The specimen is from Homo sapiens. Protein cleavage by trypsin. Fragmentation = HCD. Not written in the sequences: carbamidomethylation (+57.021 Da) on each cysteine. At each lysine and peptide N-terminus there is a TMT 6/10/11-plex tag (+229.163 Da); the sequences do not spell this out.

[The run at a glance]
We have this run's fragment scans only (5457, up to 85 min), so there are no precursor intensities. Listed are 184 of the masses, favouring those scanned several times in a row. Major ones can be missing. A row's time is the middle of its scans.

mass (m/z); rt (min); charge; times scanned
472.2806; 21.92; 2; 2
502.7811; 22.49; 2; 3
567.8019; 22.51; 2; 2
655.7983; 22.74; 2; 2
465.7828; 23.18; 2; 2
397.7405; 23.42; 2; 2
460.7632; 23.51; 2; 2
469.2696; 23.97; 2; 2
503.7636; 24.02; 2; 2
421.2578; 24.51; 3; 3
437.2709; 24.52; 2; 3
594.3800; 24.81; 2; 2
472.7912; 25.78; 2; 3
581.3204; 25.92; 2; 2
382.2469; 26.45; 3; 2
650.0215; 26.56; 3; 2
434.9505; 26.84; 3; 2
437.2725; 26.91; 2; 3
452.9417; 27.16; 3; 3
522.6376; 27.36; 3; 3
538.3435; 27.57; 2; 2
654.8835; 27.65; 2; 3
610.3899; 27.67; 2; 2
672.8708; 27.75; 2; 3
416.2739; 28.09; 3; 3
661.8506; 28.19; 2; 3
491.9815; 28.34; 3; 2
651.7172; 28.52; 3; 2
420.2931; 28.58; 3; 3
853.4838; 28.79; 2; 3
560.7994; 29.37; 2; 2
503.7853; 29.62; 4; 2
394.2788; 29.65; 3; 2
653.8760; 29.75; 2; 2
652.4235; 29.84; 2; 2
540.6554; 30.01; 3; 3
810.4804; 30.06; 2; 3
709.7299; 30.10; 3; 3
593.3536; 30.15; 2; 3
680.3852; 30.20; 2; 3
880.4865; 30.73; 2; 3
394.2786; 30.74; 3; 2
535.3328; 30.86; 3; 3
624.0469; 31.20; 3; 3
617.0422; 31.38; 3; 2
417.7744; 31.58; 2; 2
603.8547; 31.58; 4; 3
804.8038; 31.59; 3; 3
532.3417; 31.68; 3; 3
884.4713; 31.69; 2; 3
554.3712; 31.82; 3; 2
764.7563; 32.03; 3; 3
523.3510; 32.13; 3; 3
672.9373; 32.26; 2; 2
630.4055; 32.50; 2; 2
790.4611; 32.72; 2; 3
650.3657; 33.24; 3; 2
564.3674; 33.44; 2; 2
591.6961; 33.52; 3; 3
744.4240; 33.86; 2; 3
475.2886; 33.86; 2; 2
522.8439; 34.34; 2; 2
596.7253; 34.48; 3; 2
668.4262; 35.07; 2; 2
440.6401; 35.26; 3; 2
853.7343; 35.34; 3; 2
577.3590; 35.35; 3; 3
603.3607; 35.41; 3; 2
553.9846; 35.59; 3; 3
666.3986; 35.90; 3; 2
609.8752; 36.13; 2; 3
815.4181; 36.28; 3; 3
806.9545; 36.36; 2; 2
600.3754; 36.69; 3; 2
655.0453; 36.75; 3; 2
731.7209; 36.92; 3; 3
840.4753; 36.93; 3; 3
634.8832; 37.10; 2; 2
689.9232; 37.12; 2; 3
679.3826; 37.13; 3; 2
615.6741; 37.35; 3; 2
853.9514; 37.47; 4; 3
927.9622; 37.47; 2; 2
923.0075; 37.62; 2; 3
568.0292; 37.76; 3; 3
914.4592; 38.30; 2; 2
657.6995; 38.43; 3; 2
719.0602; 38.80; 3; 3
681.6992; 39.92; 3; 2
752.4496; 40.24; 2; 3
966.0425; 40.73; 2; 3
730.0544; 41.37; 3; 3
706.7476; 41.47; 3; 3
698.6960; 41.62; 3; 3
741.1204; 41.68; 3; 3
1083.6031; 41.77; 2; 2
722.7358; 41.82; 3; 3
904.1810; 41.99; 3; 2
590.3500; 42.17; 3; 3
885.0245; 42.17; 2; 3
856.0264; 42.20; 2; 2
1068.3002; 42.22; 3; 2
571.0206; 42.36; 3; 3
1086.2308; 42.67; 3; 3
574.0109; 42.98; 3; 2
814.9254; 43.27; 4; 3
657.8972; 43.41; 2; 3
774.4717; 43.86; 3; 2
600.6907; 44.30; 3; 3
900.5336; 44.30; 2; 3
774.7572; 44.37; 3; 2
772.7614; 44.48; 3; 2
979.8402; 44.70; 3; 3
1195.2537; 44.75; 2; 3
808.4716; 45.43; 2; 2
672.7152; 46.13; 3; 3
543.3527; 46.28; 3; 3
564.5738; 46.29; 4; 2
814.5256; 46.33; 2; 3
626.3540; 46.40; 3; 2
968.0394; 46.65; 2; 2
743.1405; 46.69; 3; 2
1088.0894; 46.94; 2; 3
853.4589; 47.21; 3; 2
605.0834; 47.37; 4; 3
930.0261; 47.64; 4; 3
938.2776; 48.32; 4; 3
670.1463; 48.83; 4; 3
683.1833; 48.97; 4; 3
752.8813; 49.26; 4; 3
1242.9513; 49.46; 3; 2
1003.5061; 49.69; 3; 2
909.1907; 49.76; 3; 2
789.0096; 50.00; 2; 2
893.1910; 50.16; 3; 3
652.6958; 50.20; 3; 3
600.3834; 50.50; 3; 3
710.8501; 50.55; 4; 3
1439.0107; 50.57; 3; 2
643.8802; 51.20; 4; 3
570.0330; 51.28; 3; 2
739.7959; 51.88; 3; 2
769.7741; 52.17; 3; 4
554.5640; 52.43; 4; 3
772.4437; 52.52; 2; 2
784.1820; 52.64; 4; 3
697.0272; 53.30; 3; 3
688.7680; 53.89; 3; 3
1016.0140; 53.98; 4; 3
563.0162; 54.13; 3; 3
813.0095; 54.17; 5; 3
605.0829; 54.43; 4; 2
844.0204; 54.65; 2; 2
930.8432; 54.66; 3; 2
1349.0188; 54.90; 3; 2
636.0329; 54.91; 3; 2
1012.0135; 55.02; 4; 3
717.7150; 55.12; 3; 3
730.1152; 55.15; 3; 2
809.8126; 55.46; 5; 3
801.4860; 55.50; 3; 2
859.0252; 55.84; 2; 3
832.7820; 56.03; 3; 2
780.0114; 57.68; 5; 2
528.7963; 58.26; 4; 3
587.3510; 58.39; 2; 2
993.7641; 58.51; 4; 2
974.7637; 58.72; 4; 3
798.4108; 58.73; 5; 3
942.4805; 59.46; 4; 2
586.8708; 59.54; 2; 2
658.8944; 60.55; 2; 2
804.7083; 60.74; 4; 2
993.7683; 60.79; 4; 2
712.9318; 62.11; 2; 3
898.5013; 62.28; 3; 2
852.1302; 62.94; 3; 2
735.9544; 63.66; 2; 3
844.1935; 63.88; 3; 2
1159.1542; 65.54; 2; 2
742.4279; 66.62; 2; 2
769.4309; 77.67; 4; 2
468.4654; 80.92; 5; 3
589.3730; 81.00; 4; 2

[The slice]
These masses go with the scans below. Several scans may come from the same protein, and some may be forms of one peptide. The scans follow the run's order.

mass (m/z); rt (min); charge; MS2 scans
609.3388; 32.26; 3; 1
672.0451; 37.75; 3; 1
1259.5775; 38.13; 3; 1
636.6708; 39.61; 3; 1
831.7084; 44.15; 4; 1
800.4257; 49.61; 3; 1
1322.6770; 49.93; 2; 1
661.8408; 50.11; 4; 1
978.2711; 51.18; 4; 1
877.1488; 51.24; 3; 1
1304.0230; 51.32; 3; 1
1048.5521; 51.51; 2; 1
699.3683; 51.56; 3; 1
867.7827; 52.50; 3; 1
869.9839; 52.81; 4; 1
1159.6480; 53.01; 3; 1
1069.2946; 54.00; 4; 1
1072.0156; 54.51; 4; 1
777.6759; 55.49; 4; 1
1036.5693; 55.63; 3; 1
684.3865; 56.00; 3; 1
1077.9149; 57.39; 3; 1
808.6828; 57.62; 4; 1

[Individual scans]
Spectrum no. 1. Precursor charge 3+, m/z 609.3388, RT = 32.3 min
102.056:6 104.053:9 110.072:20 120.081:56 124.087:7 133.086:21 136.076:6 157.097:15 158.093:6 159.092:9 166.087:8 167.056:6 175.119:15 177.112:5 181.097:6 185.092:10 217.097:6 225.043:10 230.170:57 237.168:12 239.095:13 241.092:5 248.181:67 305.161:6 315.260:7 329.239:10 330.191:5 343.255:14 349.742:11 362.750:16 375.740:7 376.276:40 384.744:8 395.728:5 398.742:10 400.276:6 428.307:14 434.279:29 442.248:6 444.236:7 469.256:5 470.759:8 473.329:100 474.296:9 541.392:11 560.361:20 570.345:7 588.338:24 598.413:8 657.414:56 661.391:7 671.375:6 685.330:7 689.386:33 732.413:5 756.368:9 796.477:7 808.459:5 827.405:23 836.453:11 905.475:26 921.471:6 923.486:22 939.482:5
Sequences that fit:
* IMNTFSVM[+15.9949]PSPK [very high]
Peak assignments: y2 473.329, tag ion 230.170, immonium F 120.081, y4 657.414, y1 376.276, b4 689.386, b6-18 905.475, b3 588.338, b6 923.486, y3 560.361, int. PS-28 157.097, b1 343.255, y2^2 237.168, b5 836.453, int. PS 185.092, immonium M 104.053, b2 474.296, a1 315.260, a4 661.391, b4-18 671.375, a5 808.459

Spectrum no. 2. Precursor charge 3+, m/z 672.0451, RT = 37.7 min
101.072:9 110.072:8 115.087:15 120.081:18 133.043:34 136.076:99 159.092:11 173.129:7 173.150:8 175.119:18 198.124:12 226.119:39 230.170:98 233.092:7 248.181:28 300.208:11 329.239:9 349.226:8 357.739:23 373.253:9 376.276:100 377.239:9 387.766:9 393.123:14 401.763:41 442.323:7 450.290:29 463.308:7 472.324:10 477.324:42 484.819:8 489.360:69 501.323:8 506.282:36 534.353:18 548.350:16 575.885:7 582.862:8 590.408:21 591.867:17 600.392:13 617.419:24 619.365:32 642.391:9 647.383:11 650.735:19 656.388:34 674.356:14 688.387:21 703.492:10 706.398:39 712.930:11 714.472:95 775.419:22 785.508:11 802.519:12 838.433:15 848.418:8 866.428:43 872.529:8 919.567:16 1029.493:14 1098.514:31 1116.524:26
Sequences that fit:
* FELSCYSLAPQIK [very high]
Peak assignments: y1 376.276, immonium Y 136.076, tag ion 230.170, y4 714.472, y2 489.360, b5 866.428, b4 706.398, int. PQ 226.119, b2 506.282, immonium C(cam) 133.043, b3 619.365, b7-18 1098.514, b7 1116.524, y3 617.419, y4^2 357.739, b4-18 688.387, immonium F 120.081, a5 838.433, b6 1029.493, y3-17 600.392, int. PQ-28 198.124, y5 785.508, immonium Q 101.072, b1 377.239, y4-17^2 349.226, b5-18 848.418

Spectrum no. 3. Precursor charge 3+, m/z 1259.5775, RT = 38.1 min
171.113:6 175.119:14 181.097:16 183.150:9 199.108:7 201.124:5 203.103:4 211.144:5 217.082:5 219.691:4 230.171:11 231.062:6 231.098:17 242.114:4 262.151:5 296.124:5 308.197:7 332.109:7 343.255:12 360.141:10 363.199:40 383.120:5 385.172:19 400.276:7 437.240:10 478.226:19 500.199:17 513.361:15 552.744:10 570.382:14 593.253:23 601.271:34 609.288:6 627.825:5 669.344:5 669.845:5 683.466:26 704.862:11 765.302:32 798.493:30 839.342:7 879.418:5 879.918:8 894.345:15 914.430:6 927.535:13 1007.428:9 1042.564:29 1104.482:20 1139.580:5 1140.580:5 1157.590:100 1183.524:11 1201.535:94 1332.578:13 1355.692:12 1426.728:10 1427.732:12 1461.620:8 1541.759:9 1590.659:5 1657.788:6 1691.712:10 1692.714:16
Sequences that fit:
* LGLGIDEDDPTADDTSAAVTEEMPPLEGDDDTSR [very high]
Peak assignments: b9 1157.590, y11 1201.535, y3 363.199, y11^2 601.271, y7 765.302, b6 798.493, b8 1042.564, b5 683.466, y5 593.253, y10 1104.482, y4 478.226, int. DPTA 385.172, int. PTADD 500.199, int. TE 231.098, y15 isotope 1692.714, int. PT-18 181.097, y8 894.345, b3 513.361, y1 175.119, b4 570.382, y12 1332.578, b7 927.535, b1 343.255, b11 1355.692, b12 isotope 1427.732, y11-18 1183.524, tag ion 230.171, y15 1691.712, b12 1426.728, y10^2 552.744, int. TEE 360.141, int. PPLE 437.240, int. PL-28 183.150, y9 1007.428, b13 1541.759, y13 1461.620, int. PT 199.108, b2 400.276, int. PPL 308.197, int. DDT 332.109, int. GL 171.113, int. DD 231.062, int. PPLEGD 609.288, int. DT 217.082, y2 262.151, int. PL 211.144, y14 1590.659, int. VT 201.124, b9-18 isotope 1140.580, b9-18 1139.580, int. TE-28 203.103

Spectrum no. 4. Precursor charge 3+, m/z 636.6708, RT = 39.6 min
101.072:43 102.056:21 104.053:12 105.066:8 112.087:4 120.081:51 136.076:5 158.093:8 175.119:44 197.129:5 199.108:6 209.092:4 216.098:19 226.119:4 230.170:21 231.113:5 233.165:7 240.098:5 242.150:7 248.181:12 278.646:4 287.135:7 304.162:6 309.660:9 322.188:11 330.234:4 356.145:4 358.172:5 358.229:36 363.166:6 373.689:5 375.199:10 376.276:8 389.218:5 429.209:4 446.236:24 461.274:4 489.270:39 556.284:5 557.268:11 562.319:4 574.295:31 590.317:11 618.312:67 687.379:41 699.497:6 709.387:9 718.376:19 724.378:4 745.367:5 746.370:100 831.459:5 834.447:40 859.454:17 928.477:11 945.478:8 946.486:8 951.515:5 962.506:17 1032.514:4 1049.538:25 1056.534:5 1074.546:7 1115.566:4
Sequences that fit:
* QMEQISQFLQAAER [very high]
Peak assignments: b4 746.370, b3 618.312, immonium F 120.081, y1 175.119, immonium Q 101.072, y6 687.379, y7 834.447, b2 489.270, b1 358.229, y5 574.295, y9 1049.538, y4 446.236, immonium E 102.056, tag ion 230.170, a4 718.376, int. SQ 216.098, b5 859.454, y8 962.506, immonium M 104.053, y5-17 557.268, a3 590.317, b6-18 928.477, y3 375.199, y1-17 158.093, b6 946.486, y8-17 945.478, int. QI 242.150, b7 1074.546, y2-17 287.135, int. SQF 363.166, y2 304.162, a5 831.459, y3-17 358.172, y5-18 556.284, int. QFL 389.218, b7-18 1056.534, a1 330.234, immonium R-17 112.087, y5-18^2 278.646, y4-17 429.209, y9-17 1032.514, a2 461.274

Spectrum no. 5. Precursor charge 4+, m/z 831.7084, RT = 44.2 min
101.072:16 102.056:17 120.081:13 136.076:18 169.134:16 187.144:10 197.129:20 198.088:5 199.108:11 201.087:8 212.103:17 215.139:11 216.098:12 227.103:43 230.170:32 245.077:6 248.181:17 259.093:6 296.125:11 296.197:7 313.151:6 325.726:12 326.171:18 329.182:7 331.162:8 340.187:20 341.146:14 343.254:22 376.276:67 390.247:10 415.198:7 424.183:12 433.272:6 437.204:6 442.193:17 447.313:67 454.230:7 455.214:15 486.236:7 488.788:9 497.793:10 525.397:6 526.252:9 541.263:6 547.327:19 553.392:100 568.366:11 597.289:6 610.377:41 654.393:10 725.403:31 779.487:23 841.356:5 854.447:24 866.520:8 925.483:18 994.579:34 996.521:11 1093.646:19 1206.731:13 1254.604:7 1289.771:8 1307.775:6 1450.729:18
Sequences that fit:
* LPIPESQVITINPELPVEEAAEDYAK [very high]
Peak assignments: b3 553.392, y1 376.276, y2 447.313, int. PE 227.103, y3 610.377, b7 994.579, tag ion 230.170, y4 725.403, y5 854.447, b5 779.487, b1 343.254, int. PV 197.129, int. IPE 340.187, b8 1093.646, int. PVE 326.171, y11 1450.729, y6 925.483, immonium Y 136.076, int. PESQ 442.193, immonium E 102.056, int. NP 212.103, int. PV-28 169.134, immonium Q 101.072, int. PVEE 455.214, int. NPE 341.146, b9 1206.731, int. SQ 216.098, int. PE-28 199.108, int. IT 215.139, y7 996.521, int. IT-28 187.144, int. PVEEA 526.252, b6 866.520, b10-18 1289.771, int. EA 201.087, int. INPE 454.230, y9 1254.604, int. TIN 329.182, int. EE 259.093, int. PESQV 541.263, b10 1307.775, a3 525.397, int. PVEEAA 597.289, int. ED 245.077, int. SQ-18 198.088

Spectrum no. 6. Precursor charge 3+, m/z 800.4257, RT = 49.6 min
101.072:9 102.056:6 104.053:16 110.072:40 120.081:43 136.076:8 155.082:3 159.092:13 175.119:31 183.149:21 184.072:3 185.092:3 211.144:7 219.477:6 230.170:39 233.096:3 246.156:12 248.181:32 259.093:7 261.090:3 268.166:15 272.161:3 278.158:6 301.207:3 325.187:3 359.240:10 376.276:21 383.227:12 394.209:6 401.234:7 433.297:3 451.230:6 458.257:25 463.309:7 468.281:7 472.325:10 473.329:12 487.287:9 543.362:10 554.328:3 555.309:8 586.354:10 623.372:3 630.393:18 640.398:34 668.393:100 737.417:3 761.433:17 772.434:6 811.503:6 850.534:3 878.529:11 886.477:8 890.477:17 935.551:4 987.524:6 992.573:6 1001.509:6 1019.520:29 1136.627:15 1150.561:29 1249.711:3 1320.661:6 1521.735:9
Sequences that fit:
* GNGPLPLGGSGLMEEMSALLAR [very high]
Peak assignments: b5 668.393, tag ion 230.170, a5 640.398, y1 175.119, y9 1019.520, y10 1150.561, b3 458.257, int. PL-28 183.149, y6 630.393, y8 890.477, y7 761.433, immonium M 104.053, b11 1136.627, int. GPL 268.166, b2-18 383.227, y2 246.156, b7 878.529, y4 472.325, y5 543.362, y3 359.240, y15 1521.735, b4 555.309, int. PL 211.144, int. EE 259.093, b2 401.234, immonium E 102.056, y12 1320.661, b9 992.573, y9-18 1001.509, b8 935.551, int. GP 155.082, int. ME-28 233.096, b12 1249.711, int. ME 261.090, int. PLGG 325.187, a7 850.534, int. SAL 272.161

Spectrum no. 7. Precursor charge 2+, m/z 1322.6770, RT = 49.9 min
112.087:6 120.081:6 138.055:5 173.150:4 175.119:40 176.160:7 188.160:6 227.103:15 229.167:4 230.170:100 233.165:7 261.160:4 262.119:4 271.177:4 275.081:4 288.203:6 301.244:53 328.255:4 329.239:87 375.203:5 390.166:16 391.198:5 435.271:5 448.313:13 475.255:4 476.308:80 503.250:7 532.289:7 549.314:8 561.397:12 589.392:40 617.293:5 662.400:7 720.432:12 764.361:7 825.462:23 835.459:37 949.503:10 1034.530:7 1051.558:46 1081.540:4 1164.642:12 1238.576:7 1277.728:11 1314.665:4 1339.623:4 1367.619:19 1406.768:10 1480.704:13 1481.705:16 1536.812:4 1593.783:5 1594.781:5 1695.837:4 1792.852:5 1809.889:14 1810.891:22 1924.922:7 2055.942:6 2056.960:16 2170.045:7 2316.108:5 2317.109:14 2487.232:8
Sequences that fit:
* VFIMDNCEELIPEYLNFIR [very high]
Peak assignments: tag ion 230.170, b1 329.239, b2 476.308, a1 301.244, y8 1051.558, b3 589.392, y1 175.119, b5 835.459, y6 825.462, y14 isotope 1810.891, b9 1367.619, int. PEY 390.166, b10 isotope 1481.705, int. PE 227.103, y14 1809.889, b10 1480.704, a2 448.313, a3 561.397, y9 1164.642, b4 720.432, y10 1277.728, b6 949.503, y11 1406.768, y4 549.314, b8 1238.576, y4-17 532.289, int. IPEY 503.250, int. PEYLNF 764.361, int. FI-28 233.165, y5 662.400, y8-17 1034.530, y15 1924.922, y16 2055.942, immonium F 120.081, immonium R-17 112.087, y2 288.203, b11 isotope 1594.781, int. LNF 375.203, y18 2316.108, b11 1593.783, y3 435.271, y14-17 1792.852, int. YLN 391.198, int. PEYLN 617.293, y2-17 271.177, int. NF 262.119, int. FI 261.160, y13 1695.837, a9 1339.623, int. NC 275.081

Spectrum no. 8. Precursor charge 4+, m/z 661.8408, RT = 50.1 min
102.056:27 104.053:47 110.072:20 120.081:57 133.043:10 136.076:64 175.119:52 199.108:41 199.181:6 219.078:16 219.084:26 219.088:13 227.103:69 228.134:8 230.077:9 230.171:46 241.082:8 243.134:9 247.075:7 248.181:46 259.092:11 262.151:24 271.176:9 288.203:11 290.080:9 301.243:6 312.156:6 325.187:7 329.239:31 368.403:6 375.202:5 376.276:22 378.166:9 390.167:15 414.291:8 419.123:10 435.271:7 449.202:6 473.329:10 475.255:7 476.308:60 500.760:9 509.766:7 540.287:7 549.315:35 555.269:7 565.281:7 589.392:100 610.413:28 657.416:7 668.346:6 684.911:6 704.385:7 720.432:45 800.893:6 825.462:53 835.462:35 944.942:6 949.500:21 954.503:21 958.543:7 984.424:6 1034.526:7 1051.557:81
Same neutral mass as scan 7, at another charge and at about the same time. Recurring here: scan 7's b5, b6, y1, y2, y3, y4, y6 and y8.
Sequences that fit:
* VFIMDNCEELIPEYLNFIR [very high]
Peak assignments: b3 589.392, y8 1051.557, int. PE 227.103, immonium Y 136.076, b2 476.308, immonium F 120.081, y6 825.462, y1 175.119, immonium M 104.053, tag ion 230.171, b4 720.432, int. PE-28 199.108, b5 835.462, y4 549.315, b1 329.239, immonium E 102.056, b6 949.500, y7 954.503, int. PEY 390.167, int. EE 259.092, y2 288.203, int. CEE 419.123, immonium C(cam) 133.043, int. CE 290.080, int. DN 230.077, y2-17 271.176, int. EL 243.134, int. LN 228.134, int. EE-18 241.082, y3 435.271, int. MD 247.075, y8-17 1034.526, a1 301.243, int. LNF 375.202

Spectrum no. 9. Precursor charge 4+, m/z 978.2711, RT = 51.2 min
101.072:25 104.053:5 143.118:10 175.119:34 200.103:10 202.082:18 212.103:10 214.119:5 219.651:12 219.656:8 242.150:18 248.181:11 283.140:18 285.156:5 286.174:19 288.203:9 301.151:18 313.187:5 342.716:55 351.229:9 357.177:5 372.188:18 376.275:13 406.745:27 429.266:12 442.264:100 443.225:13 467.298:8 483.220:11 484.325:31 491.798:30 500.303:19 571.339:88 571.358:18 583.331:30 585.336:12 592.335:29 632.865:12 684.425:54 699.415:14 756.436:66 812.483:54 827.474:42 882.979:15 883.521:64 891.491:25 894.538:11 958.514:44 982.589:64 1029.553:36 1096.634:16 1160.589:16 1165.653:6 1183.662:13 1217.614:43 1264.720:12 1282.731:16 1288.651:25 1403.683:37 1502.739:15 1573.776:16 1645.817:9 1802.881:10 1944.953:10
Sequences that fit:
* AQAALQAVNSVQSGNLALAASAAAVDAGMAMAGQSPVLR [very high]
Peak assignments: b4 571.339, y7 756.436, b8 982.589, b7 883.521, b6 812.483, b5 684.425, y9 958.514, y12 1217.614, y8 827.474, y14 1403.683, y10 1029.553, y1 175.119, y4 484.325, immonium Q 101.072, y13 1288.651, b3 500.303, int. VNS 301.151, int. NS 202.082, int. AVNS 372.188, int. VNS-18 283.140, y5 571.358, int. LQ 242.150, b11 1282.731, b9 1096.634, y11 1160.589, y16 1573.776, y15 1502.739, y6 699.415, b10 1183.662, b11-18 1264.720, b2 429.266, y21 1944.953, int. QA 200.103, y19 1802.881, y2 288.203, y4-17 467.298, b10-18 1165.653, int. ALQ 313.187, int. VN 214.119, immonium M 104.053, int. AAVD 357.177, int. AVN 285.156

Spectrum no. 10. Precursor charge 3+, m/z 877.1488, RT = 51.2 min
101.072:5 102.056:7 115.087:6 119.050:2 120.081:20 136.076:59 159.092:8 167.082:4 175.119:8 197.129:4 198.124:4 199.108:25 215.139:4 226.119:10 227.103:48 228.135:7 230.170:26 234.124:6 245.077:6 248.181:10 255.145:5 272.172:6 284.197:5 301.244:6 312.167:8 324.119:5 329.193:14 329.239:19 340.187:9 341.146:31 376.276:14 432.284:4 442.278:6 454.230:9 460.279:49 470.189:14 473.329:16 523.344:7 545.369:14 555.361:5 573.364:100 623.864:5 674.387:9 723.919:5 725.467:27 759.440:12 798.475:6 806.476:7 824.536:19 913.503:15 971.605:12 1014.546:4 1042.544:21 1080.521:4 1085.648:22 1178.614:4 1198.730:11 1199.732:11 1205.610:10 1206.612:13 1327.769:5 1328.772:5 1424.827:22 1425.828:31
Sequences that fit:
* VMIPQDEYPEINFVGLLIGPR [very high]
Peak assignments: b3 573.364, immonium Y 136.076, b2 460.279, int. PE 227.103, y13 isotope 1425.828, int. PQD 341.146, y7 725.467, tag ion 230.170, int. PE-28 199.108, y13 1424.827, y10 1085.648, b7 1042.544, immonium F 120.081, y8 824.536, b1 329.239, b6 913.503, a3 545.369, int. PQDE 470.189, y3 329.193, b8 isotope 1206.612, y9 971.605, y11 isotope 1199.732, y11 1198.730, int. PQ 226.119, b8 1205.610, int. PEI 340.187, int. IPQD 454.230, y1 175.119, y3-17 312.167, immonium E 102.056, int. IN 228.135, b5 798.475, a1 301.244, y4 442.278, int. DE 245.077, y2 272.172, y2-17 255.145, immonium Q 101.072, y5 555.361, y12 isotope 1328.772, int. GLL 284.197, y12 1327.769, a7 1014.546, a2 432.284, int. PQ-28 198.124

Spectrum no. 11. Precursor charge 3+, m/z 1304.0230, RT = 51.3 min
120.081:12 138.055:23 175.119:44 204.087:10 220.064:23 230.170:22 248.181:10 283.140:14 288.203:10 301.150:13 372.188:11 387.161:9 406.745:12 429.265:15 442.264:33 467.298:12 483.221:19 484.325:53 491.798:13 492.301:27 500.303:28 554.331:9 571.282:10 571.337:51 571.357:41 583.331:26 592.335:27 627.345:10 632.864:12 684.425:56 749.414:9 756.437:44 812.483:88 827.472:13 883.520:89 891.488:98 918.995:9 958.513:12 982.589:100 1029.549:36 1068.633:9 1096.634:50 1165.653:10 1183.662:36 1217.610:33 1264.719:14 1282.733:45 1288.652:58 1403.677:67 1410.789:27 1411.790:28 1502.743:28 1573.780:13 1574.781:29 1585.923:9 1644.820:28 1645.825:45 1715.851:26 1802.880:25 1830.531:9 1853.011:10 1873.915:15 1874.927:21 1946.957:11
Same neutral mass as scan 9, at another charge and at about the same time. Recurring here: that scan's y9, y10, y12, y13, y14, y15, y16 and y19.
Sequences that fit:
* AQAALQAVNSVQSGNLALAASAAAVDAGMAMAGQSPVLR [very high]
Peak assignments: b8 982.589, b7 883.520, b6 812.483, y14 1403.677, y13 1288.652, b5 684.425, y4 484.325, b4 571.337, b9 1096.634, y17 isotope 1645.825, b11 1282.733, y7 756.437, y1 175.119, y5 571.357, b10 1183.662, y10 1029.549, y12 1217.610, b12 isotope 1411.790, b3 500.303, y15 1502.743, y17 1644.820, b12 1410.789, y18 1715.851, y19 1802.880, tag ion 230.170, y20 isotope 1874.927, y20 1873.915, b2 429.265, b11-18 1264.719, int. VNS-18 283.140, y8 827.472, y16 1573.780, int. VNS 301.150, y9 958.513, y4-17 467.298, int. AVNS 372.188, b10-18 1165.653, b17 1853.011, y2 288.203, a9 1068.633, y5-17 554.331, int. QSGN 387.161

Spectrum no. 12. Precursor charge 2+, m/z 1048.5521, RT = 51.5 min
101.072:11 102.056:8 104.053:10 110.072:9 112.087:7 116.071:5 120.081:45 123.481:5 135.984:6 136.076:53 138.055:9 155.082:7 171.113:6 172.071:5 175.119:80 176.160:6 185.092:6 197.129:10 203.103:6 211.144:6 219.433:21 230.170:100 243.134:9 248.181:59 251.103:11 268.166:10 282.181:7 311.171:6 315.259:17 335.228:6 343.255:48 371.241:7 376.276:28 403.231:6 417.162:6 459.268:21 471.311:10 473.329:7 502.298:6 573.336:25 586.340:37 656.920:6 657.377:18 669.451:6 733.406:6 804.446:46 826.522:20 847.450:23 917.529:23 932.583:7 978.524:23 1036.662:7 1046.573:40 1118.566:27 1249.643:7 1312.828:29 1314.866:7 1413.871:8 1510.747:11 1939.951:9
Sequences that fit:
* LQDFNVGDYIEAVLDR [very high]
Peak assignments: tag ion 230.170, y1 175.119, immonium Y 136.076, b1 343.255, immonium F 120.081, b3 586.340, b8 1118.566, y5 573.336, y8 978.524, b5 847.450, a1 315.259, y13 1510.747, immonium Q 101.072, b2 471.311, immonium E 102.056, immonium R-17 112.087, y11 1249.643, y3 403.231, b4 733.406, y4 502.298

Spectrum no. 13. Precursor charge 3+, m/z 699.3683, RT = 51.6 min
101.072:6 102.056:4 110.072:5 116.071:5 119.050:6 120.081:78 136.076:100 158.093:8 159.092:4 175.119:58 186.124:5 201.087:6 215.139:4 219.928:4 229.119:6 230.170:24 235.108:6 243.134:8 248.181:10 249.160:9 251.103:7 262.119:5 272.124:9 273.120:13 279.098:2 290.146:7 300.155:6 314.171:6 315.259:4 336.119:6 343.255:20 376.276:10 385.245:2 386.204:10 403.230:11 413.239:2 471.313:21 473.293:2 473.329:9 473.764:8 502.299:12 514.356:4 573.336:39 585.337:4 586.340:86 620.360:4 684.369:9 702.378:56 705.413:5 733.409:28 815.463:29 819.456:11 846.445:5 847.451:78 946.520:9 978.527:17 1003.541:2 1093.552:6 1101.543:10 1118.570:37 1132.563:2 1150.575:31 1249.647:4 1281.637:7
The same neutral mass as scan 12, in a different charge state and at about the same time. The peaks in common include scan 12's b5, b8, y1, y3, y4, y5, y8 and y11.
Sequences that fit:
* LQDFNVGDYIEAVLDR [very high]
Peak assignments: immonium Y 136.076, b3 586.340, immonium F 120.081, b5 847.451, y1 175.119, y6 702.378, y5 573.336, b8 1118.570, y10 1150.575, y7 815.463, b4 733.409, tag ion 230.170, b2 471.313, b1 343.255, y8 978.527, y2-17 273.120, y4 502.299, a5 819.456, y3 403.230, y3-17 386.204, b8-17 1101.543, y6-18 684.369, int. VGD 272.124, b6 946.520, int. IE 243.134, y1-17 158.093, y2 290.146, int. DY-28 251.103, b9 1281.637, int. IEA 314.171, int. EAV 300.155, int. EA 201.087, immonium Q 101.072, y9 1093.552, int. GDY 336.119, int. LD 229.119, int. FN 262.119, a4 705.413, int. IE-28 215.139, a1 315.259, immonium E 102.056, y11 1249.647, int. IEAV 413.239, b7 1003.541, int. DY 279.098, y10-18 1132.563

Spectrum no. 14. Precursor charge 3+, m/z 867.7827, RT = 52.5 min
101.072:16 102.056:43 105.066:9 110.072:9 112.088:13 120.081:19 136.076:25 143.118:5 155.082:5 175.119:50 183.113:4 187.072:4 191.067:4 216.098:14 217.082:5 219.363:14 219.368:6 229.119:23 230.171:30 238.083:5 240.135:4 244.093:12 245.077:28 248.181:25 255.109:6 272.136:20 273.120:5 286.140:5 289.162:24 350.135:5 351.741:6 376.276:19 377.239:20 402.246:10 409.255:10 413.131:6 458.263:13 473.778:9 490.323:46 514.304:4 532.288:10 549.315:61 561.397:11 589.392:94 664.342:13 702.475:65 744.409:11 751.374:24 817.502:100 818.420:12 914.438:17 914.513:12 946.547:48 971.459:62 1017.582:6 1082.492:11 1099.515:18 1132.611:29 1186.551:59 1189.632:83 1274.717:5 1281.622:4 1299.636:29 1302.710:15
Sequences that fit:
* FLVLDEADGLLSQGYSDFINR [very high]
Peak assignments: b5 817.502, b3 589.392, b9 1189.632, b4 702.475, y8 971.459, y4 549.315, y10 1186.551, y1 175.119, b6 946.547, b2 490.323, immonium E 102.056, tag ion 230.171, y11 1299.636, b8 1132.611, int. DE 245.077, immonium Y 136.076, y2 289.162, y6 751.374, int. LD 229.119, y2-17 272.136, b1 377.239, immonium F 120.081, y9 1099.515, y7 914.438, immonium Q 101.072, b10 1302.710, int. SQ 216.098, immonium R-17 112.088, y5 664.342, int. ADG 244.093, a3 561.397, y9-17 1082.492, y3 402.246, y4-17 532.288, int. SQG-18 255.109, b7 1017.582, int. SDF 350.135, int. DE-28 217.082, int. DGL 286.140, a10 1274.717, int. SQG 273.120, int. AD 187.072, y11-18 1281.622

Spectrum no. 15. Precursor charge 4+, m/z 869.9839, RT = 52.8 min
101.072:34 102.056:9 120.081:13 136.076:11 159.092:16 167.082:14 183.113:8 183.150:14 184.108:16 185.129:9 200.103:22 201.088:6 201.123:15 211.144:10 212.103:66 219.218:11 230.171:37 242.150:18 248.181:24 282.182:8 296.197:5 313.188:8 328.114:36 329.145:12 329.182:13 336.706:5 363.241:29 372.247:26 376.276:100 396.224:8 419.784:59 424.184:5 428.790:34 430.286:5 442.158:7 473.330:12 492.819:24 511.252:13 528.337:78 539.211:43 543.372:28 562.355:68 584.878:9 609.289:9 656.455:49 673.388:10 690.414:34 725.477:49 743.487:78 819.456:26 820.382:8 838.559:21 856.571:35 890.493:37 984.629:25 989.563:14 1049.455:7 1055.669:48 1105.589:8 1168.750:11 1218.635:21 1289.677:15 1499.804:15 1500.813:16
Sequences that fit:
* TVLLSIQALLSAPNPDDPLANDVAEQWK [very high]
Peak assignments: y1 376.276, b5 743.487, y2 562.355, int. PN 212.103, b4 656.455, b5-18 725.477, b8 1055.669, int. PNPDD 539.211, tag ion 230.171, y5 890.493, int. PDD 328.114, b6 856.571, immonium Q 101.072, y3 690.414, b3 543.372, y4 819.456, b7 984.629, int. QA 200.103, b6-18 838.559, y8 1218.635, int. IQ 242.150, y11 isotope 1500.813, immonium W 159.092, int. PN-28 184.108, int. LS 201.123, y9 1289.677, y11 1499.804, y6 989.563, int. PL-28 183.150, int. PLAND 511.252, int. SIQ 329.182, int. NDV 329.145, b9 1168.750, y3-17 673.388, int. PL 211.144, immonium E 102.056, int. AL 185.129, int. PDDPLA 609.289, int. LS-18 183.113, int. PLA 282.182, int. PLAN 396.224, int. IQA 313.188, int. NPDD 442.158, int. AE 201.088, b2 430.286, int. PNPD 424.184

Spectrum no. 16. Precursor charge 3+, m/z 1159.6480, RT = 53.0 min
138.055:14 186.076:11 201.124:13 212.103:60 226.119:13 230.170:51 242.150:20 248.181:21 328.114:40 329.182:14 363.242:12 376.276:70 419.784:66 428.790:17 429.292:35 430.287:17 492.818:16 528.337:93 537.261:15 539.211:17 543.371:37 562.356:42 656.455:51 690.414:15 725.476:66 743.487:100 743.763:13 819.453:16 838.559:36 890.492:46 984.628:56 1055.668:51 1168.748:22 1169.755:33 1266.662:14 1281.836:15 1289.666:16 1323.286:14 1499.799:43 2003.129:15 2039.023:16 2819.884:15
Same neutral mass as scan 15, in a different charge state and at about the same time. Recurring here: scan 15's b9, y1, y2, y3, y4, y5, y9 and y11.
Sequences that fit:
* TVLLSIQALLSAPNPDDPLANDVAEQWK [very high]
Peak assignments: b5 743.487, y1 376.276, b5-18 725.476, int. PN 212.103, b7 984.628, tag ion 230.170, b8 1055.668, b4 656.455, y5 890.492, y11 1499.799, y2 562.356, int. PDD 328.114, b3 543.371, b6-18 838.559, b9 1168.748, int. IQ 242.150, b2 430.287, int. PNPDD 539.211, y9 1289.666, y4 819.453, y3 690.414, b10 1281.836, int. SIQ 329.182, int. LS 201.124

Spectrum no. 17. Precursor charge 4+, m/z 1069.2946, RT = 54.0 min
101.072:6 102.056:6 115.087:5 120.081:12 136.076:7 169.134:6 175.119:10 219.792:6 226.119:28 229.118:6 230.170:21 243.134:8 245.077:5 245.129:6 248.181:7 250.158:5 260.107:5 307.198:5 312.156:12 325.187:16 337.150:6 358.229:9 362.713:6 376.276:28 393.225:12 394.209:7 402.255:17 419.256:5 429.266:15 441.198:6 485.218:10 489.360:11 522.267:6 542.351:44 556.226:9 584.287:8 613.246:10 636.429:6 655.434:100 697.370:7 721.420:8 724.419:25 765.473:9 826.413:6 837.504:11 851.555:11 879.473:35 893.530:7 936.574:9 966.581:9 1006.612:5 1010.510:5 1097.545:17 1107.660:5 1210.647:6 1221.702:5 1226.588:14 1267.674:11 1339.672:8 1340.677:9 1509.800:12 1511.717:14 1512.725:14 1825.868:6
Sequences that fit:
* ATPPQIVNGDQYCGDYELFVEAVEQNTLQEFLK [high]
Peak assignments: y1 376.276, b5 724.419, tag ion 230.170, b2 402.255, immonium F 120.081, y2 489.360, b6 837.504, y4 765.473, b7 936.574, immonium Y 136.076, y5 893.530, immonium E 102.056, immonium Q 101.072, y3 636.429, y8 1221.702, y7 1107.660, y6 1006.612
Looks chimeric with: QALIPVDEDGLEPQVCVIELGGTVGDIESMPFIEAFR/4 at m/z 1069.05, with y1 175.119, y3 393.225, b2 429.266, y4 522.267, b3 542.351, b4 655.434, b6 851.555, y7 879.473, b7 966.581, y8 1010.510, y9 1097.545, b9 1210.647, y10 1226.588, b10 1267.674, y11 1339.672, b12 1509.800, y13 1511.717, y17 1825.868

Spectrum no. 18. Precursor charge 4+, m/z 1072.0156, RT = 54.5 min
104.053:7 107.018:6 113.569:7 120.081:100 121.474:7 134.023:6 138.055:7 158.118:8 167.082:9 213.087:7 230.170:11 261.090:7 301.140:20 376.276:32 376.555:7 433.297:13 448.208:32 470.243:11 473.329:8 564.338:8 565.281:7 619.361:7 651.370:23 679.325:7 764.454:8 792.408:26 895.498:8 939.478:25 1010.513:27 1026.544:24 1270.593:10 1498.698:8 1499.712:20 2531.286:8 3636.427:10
Sequences that fit:
* GYDNLFAMEIDPSLGVAELPDEFFEEDNMLSMGK with an M+3 precursor [moderate]
* GYDNLFAMEIDPSLGVAELPDEFFEEDN[+0.9840]MLSMGK with an M+2 precursor [very low]
Peak assignments, assuming the first: immonium F 120.081, y1 376.276, b7 1010.513, b5 792.408, b6 939.478, y4 651.370, b11 isotope 1499.712, y2 433.297, tag ion 230.170, b9 1270.593, y6 895.498, b11 1498.698, y5 764.454, y3 564.338, int. ME 261.090, immonium M 104.053, b3 565.281, b4 679.325, int. DP 213.087

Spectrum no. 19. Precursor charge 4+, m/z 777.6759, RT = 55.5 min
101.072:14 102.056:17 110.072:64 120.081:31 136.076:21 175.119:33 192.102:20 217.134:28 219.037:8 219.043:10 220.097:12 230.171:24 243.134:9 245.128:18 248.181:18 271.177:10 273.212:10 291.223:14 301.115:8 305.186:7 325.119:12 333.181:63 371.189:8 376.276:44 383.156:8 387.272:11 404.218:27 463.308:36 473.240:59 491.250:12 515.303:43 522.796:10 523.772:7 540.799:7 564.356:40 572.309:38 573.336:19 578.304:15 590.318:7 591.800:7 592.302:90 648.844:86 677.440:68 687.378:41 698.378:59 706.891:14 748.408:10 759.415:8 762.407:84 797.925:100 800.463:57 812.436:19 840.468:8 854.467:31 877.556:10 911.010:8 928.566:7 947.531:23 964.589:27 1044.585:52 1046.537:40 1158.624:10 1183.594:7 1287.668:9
Sequences that fit:
* LGDPAEYAHLVQAIIENPFLNGEVIR [very high]
Peak assignments: b13^2 797.925, b9^2 592.302, b10^2 648.844, b12^2 762.407, immonium H 110.072, b11^2 698.378, y7 800.463, y9 1044.585, b3 515.303, y6 687.378, b8 1046.537, y1 175.119, b14^2 854.467, immonium F 120.081, int. PF-28 217.134, tag ion 230.171, y8 947.531, immonium Y 136.076, b6 812.436, y5 573.336, int. PF 245.128, immonium E 102.056, immonium Q 101.072, y3 387.272, y9^2 522.796, y10 1158.624, y2-17 271.177, y11 1287.668, int. IE 243.134, b15^2 911.010, int. NGE 301.115, b9 1183.594

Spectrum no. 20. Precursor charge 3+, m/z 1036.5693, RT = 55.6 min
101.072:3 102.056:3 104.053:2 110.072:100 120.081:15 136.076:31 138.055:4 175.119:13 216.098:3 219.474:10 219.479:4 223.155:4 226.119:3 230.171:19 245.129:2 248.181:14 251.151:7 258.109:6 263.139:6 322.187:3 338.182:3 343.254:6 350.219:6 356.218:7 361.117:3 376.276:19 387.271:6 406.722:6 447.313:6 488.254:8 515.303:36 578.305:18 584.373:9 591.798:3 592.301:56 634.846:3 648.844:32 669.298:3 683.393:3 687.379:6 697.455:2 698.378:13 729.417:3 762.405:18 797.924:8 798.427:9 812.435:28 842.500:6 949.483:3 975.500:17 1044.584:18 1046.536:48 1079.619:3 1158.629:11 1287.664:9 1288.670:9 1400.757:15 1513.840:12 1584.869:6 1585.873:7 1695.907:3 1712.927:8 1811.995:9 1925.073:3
The same neutral mass as scan 19, at another charge and at about the same time. Recurring here: scan 19's b12^2, b13^2, y1, y3, y6, y9, y10 and y11.
Sequences that fit:
* LGDPAEYAHLVQAIIENPFLNGEVIR [very high]
Peak assignments: immonium H 110.072, b9^2 592.301, b8 1046.536, b3 515.303, b10^2 648.844, immonium Y 136.076, b6 812.435, tag ion 230.171, y9 1044.584, b12^2 762.405, b7 975.500, immonium F 120.081, y12 1400.757, y1 175.119, b11^2 698.378, y13 1513.840, y10 1158.629, b13^2 isotope 798.427, y23-17^2 1288.670, y16 1811.995, y11 1287.664, y15 1712.927, b13^2 797.924, int. HL 251.151, int. IIE 356.218, y14 isotope 1585.873, b1 343.254, int. HLV 350.219, y14 1584.869, y3 387.271, y6 687.379, int. HL-28 223.155, immonium Q 101.072, immonium E 102.056, int. PAEYAH 669.298, y17 1925.073, b5 683.393, y15-17 1695.907, int. AHL 322.187, int. PF 245.129

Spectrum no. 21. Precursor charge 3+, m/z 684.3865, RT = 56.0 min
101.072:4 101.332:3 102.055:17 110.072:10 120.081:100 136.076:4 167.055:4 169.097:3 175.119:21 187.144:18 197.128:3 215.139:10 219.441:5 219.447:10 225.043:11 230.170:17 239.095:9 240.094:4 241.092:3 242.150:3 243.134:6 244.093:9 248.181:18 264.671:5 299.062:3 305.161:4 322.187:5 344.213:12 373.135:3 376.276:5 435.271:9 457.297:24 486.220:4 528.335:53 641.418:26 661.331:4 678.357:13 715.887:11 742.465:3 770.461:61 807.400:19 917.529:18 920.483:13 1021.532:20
Sequences that fit:
* NIAIEFLTLENEIFR [very high]
Peak assignments: immonium F 120.081, b5 770.461, b3 528.335, b4 641.418, b2 457.297, y1 175.119, y8 1021.532, y6 807.400, int. LT-28 187.144, b6 917.529, immonium E 102.055, tag ion 230.170, y5 678.357, y7 920.483, b1 344.213, int. LT 215.139, y3 435.271, int. EN 244.093, int. IE 243.134, y2 322.187, int. LENE 486.220, y5-17 661.331, y2-17 305.161, int. ENE 373.135, a5 742.465, int. LT-18 197.128

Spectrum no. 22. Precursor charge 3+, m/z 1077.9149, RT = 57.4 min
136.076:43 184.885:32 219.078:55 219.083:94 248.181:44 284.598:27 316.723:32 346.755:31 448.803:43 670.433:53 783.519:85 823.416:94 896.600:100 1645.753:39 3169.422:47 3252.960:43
Sequences that fit:
* DLVILLYETALLSSGFSLEDPQTHANR [low]
Peak assignments: b6 896.600, y7 823.416, b5 783.519, b4 670.433, immonium Y 136.076, y15 1645.753

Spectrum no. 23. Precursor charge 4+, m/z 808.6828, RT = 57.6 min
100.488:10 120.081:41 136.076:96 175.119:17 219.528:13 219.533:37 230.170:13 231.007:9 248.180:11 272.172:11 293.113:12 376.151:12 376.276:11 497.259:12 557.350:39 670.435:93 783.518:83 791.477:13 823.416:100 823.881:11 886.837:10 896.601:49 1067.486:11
Sequences that fit:
* DLVILLYETALLSSGFSLEDPQTHANR [high]
Peak assignments: y7 823.416, immonium Y 136.076, b4 670.435, b5 783.518, b6 896.601, immonium F 120.081, b3 557.350, y1 175.119, tag ion 230.170, y4 497.259, int. YE 293.113, y9 1067.486

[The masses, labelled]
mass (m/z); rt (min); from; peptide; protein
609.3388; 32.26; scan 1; IMNTFSVM[+15.9949]PSPK; TUBB2B (or a close relative)
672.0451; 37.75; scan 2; FELSCYSLAPQIK; ASS1
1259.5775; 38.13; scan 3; LGLGIDEDDPTADDTSAAVTEEMPPLEGDDDTSR; HSP90AA1
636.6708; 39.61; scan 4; QMEQISQFLQAAER; TAGLN2
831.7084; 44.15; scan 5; LPIPESQVITINPELPVEEAAEDYAK; PGLS
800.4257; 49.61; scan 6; GNGPLPLGGSGLMEEMSALLAR; ENAH
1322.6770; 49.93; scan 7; VFIMDNCEELIPEYLNFIR; HSP90AA1
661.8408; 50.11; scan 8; VFIMDNCEELIPEYLNFIR; HSP90AA1
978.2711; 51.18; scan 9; AQAALQAVNSVQSGNLALAASAAAVDAGMAMAGQSPVLR; PTBP1
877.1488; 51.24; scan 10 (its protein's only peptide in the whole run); VMIPQDEYPEINFVGLLIGPR; SF1 (rests on one peptide)
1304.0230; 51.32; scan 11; AQAALQAVNSVQSGNLALAASAAAVDAGMAMAGQSPVLR; PTBP1
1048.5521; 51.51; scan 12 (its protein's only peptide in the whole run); LQDFNVGDYIEAVLDR; PYGB (rests on one peptide)
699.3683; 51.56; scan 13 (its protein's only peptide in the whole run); LQDFNVGDYIEAVLDR; PYGB (rests on one peptide)
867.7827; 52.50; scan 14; FLVLDEADGLLSQGYSDFINR; DDX1
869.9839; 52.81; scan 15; TVLLSIQALLSAPNPDDPLANDVAEQWK; UBE2N
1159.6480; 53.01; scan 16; TVLLSIQALLSAPNPDDPLANDVAEQWK; UBE2N
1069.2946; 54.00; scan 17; ATPPQIVNGDQYCGDYELFVEAVEQNTLQEFLK; SH3BGRL3
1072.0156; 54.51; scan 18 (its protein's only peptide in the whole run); GYDNLFAMEIDPSLGVAELPDEFFEEDNMLSMGK with an M+3 precursor (uncertain); GET3 (rests on one peptide)
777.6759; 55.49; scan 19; LGDPAEYAHLVQAIIENPFLNGEVIR; HSD17B10
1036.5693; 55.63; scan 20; LGDPAEYAHLVQAIIENPFLNGEVIR; HSD17B10
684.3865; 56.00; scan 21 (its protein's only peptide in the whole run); NIAIEFLTLENEIFR; SMC4 (rests on one peptide)
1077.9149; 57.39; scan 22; DLVILLYETALLSSGFSLEDPQTHANR (uncertain); HSP90AA1, if the peptide is right
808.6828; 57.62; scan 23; DLVILLYETALLSSGFSLEDPQTHANR; HSP90AA1

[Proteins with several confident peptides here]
- Scans 3, 7, 8 and 23: 3 peptides of Heat shock protein HSP 90-alpha (HSP90AA1, P07900). These scans cover residues 368-386, 661-687 and 694-727 of its 732 residues. Scan 22 may belong here too.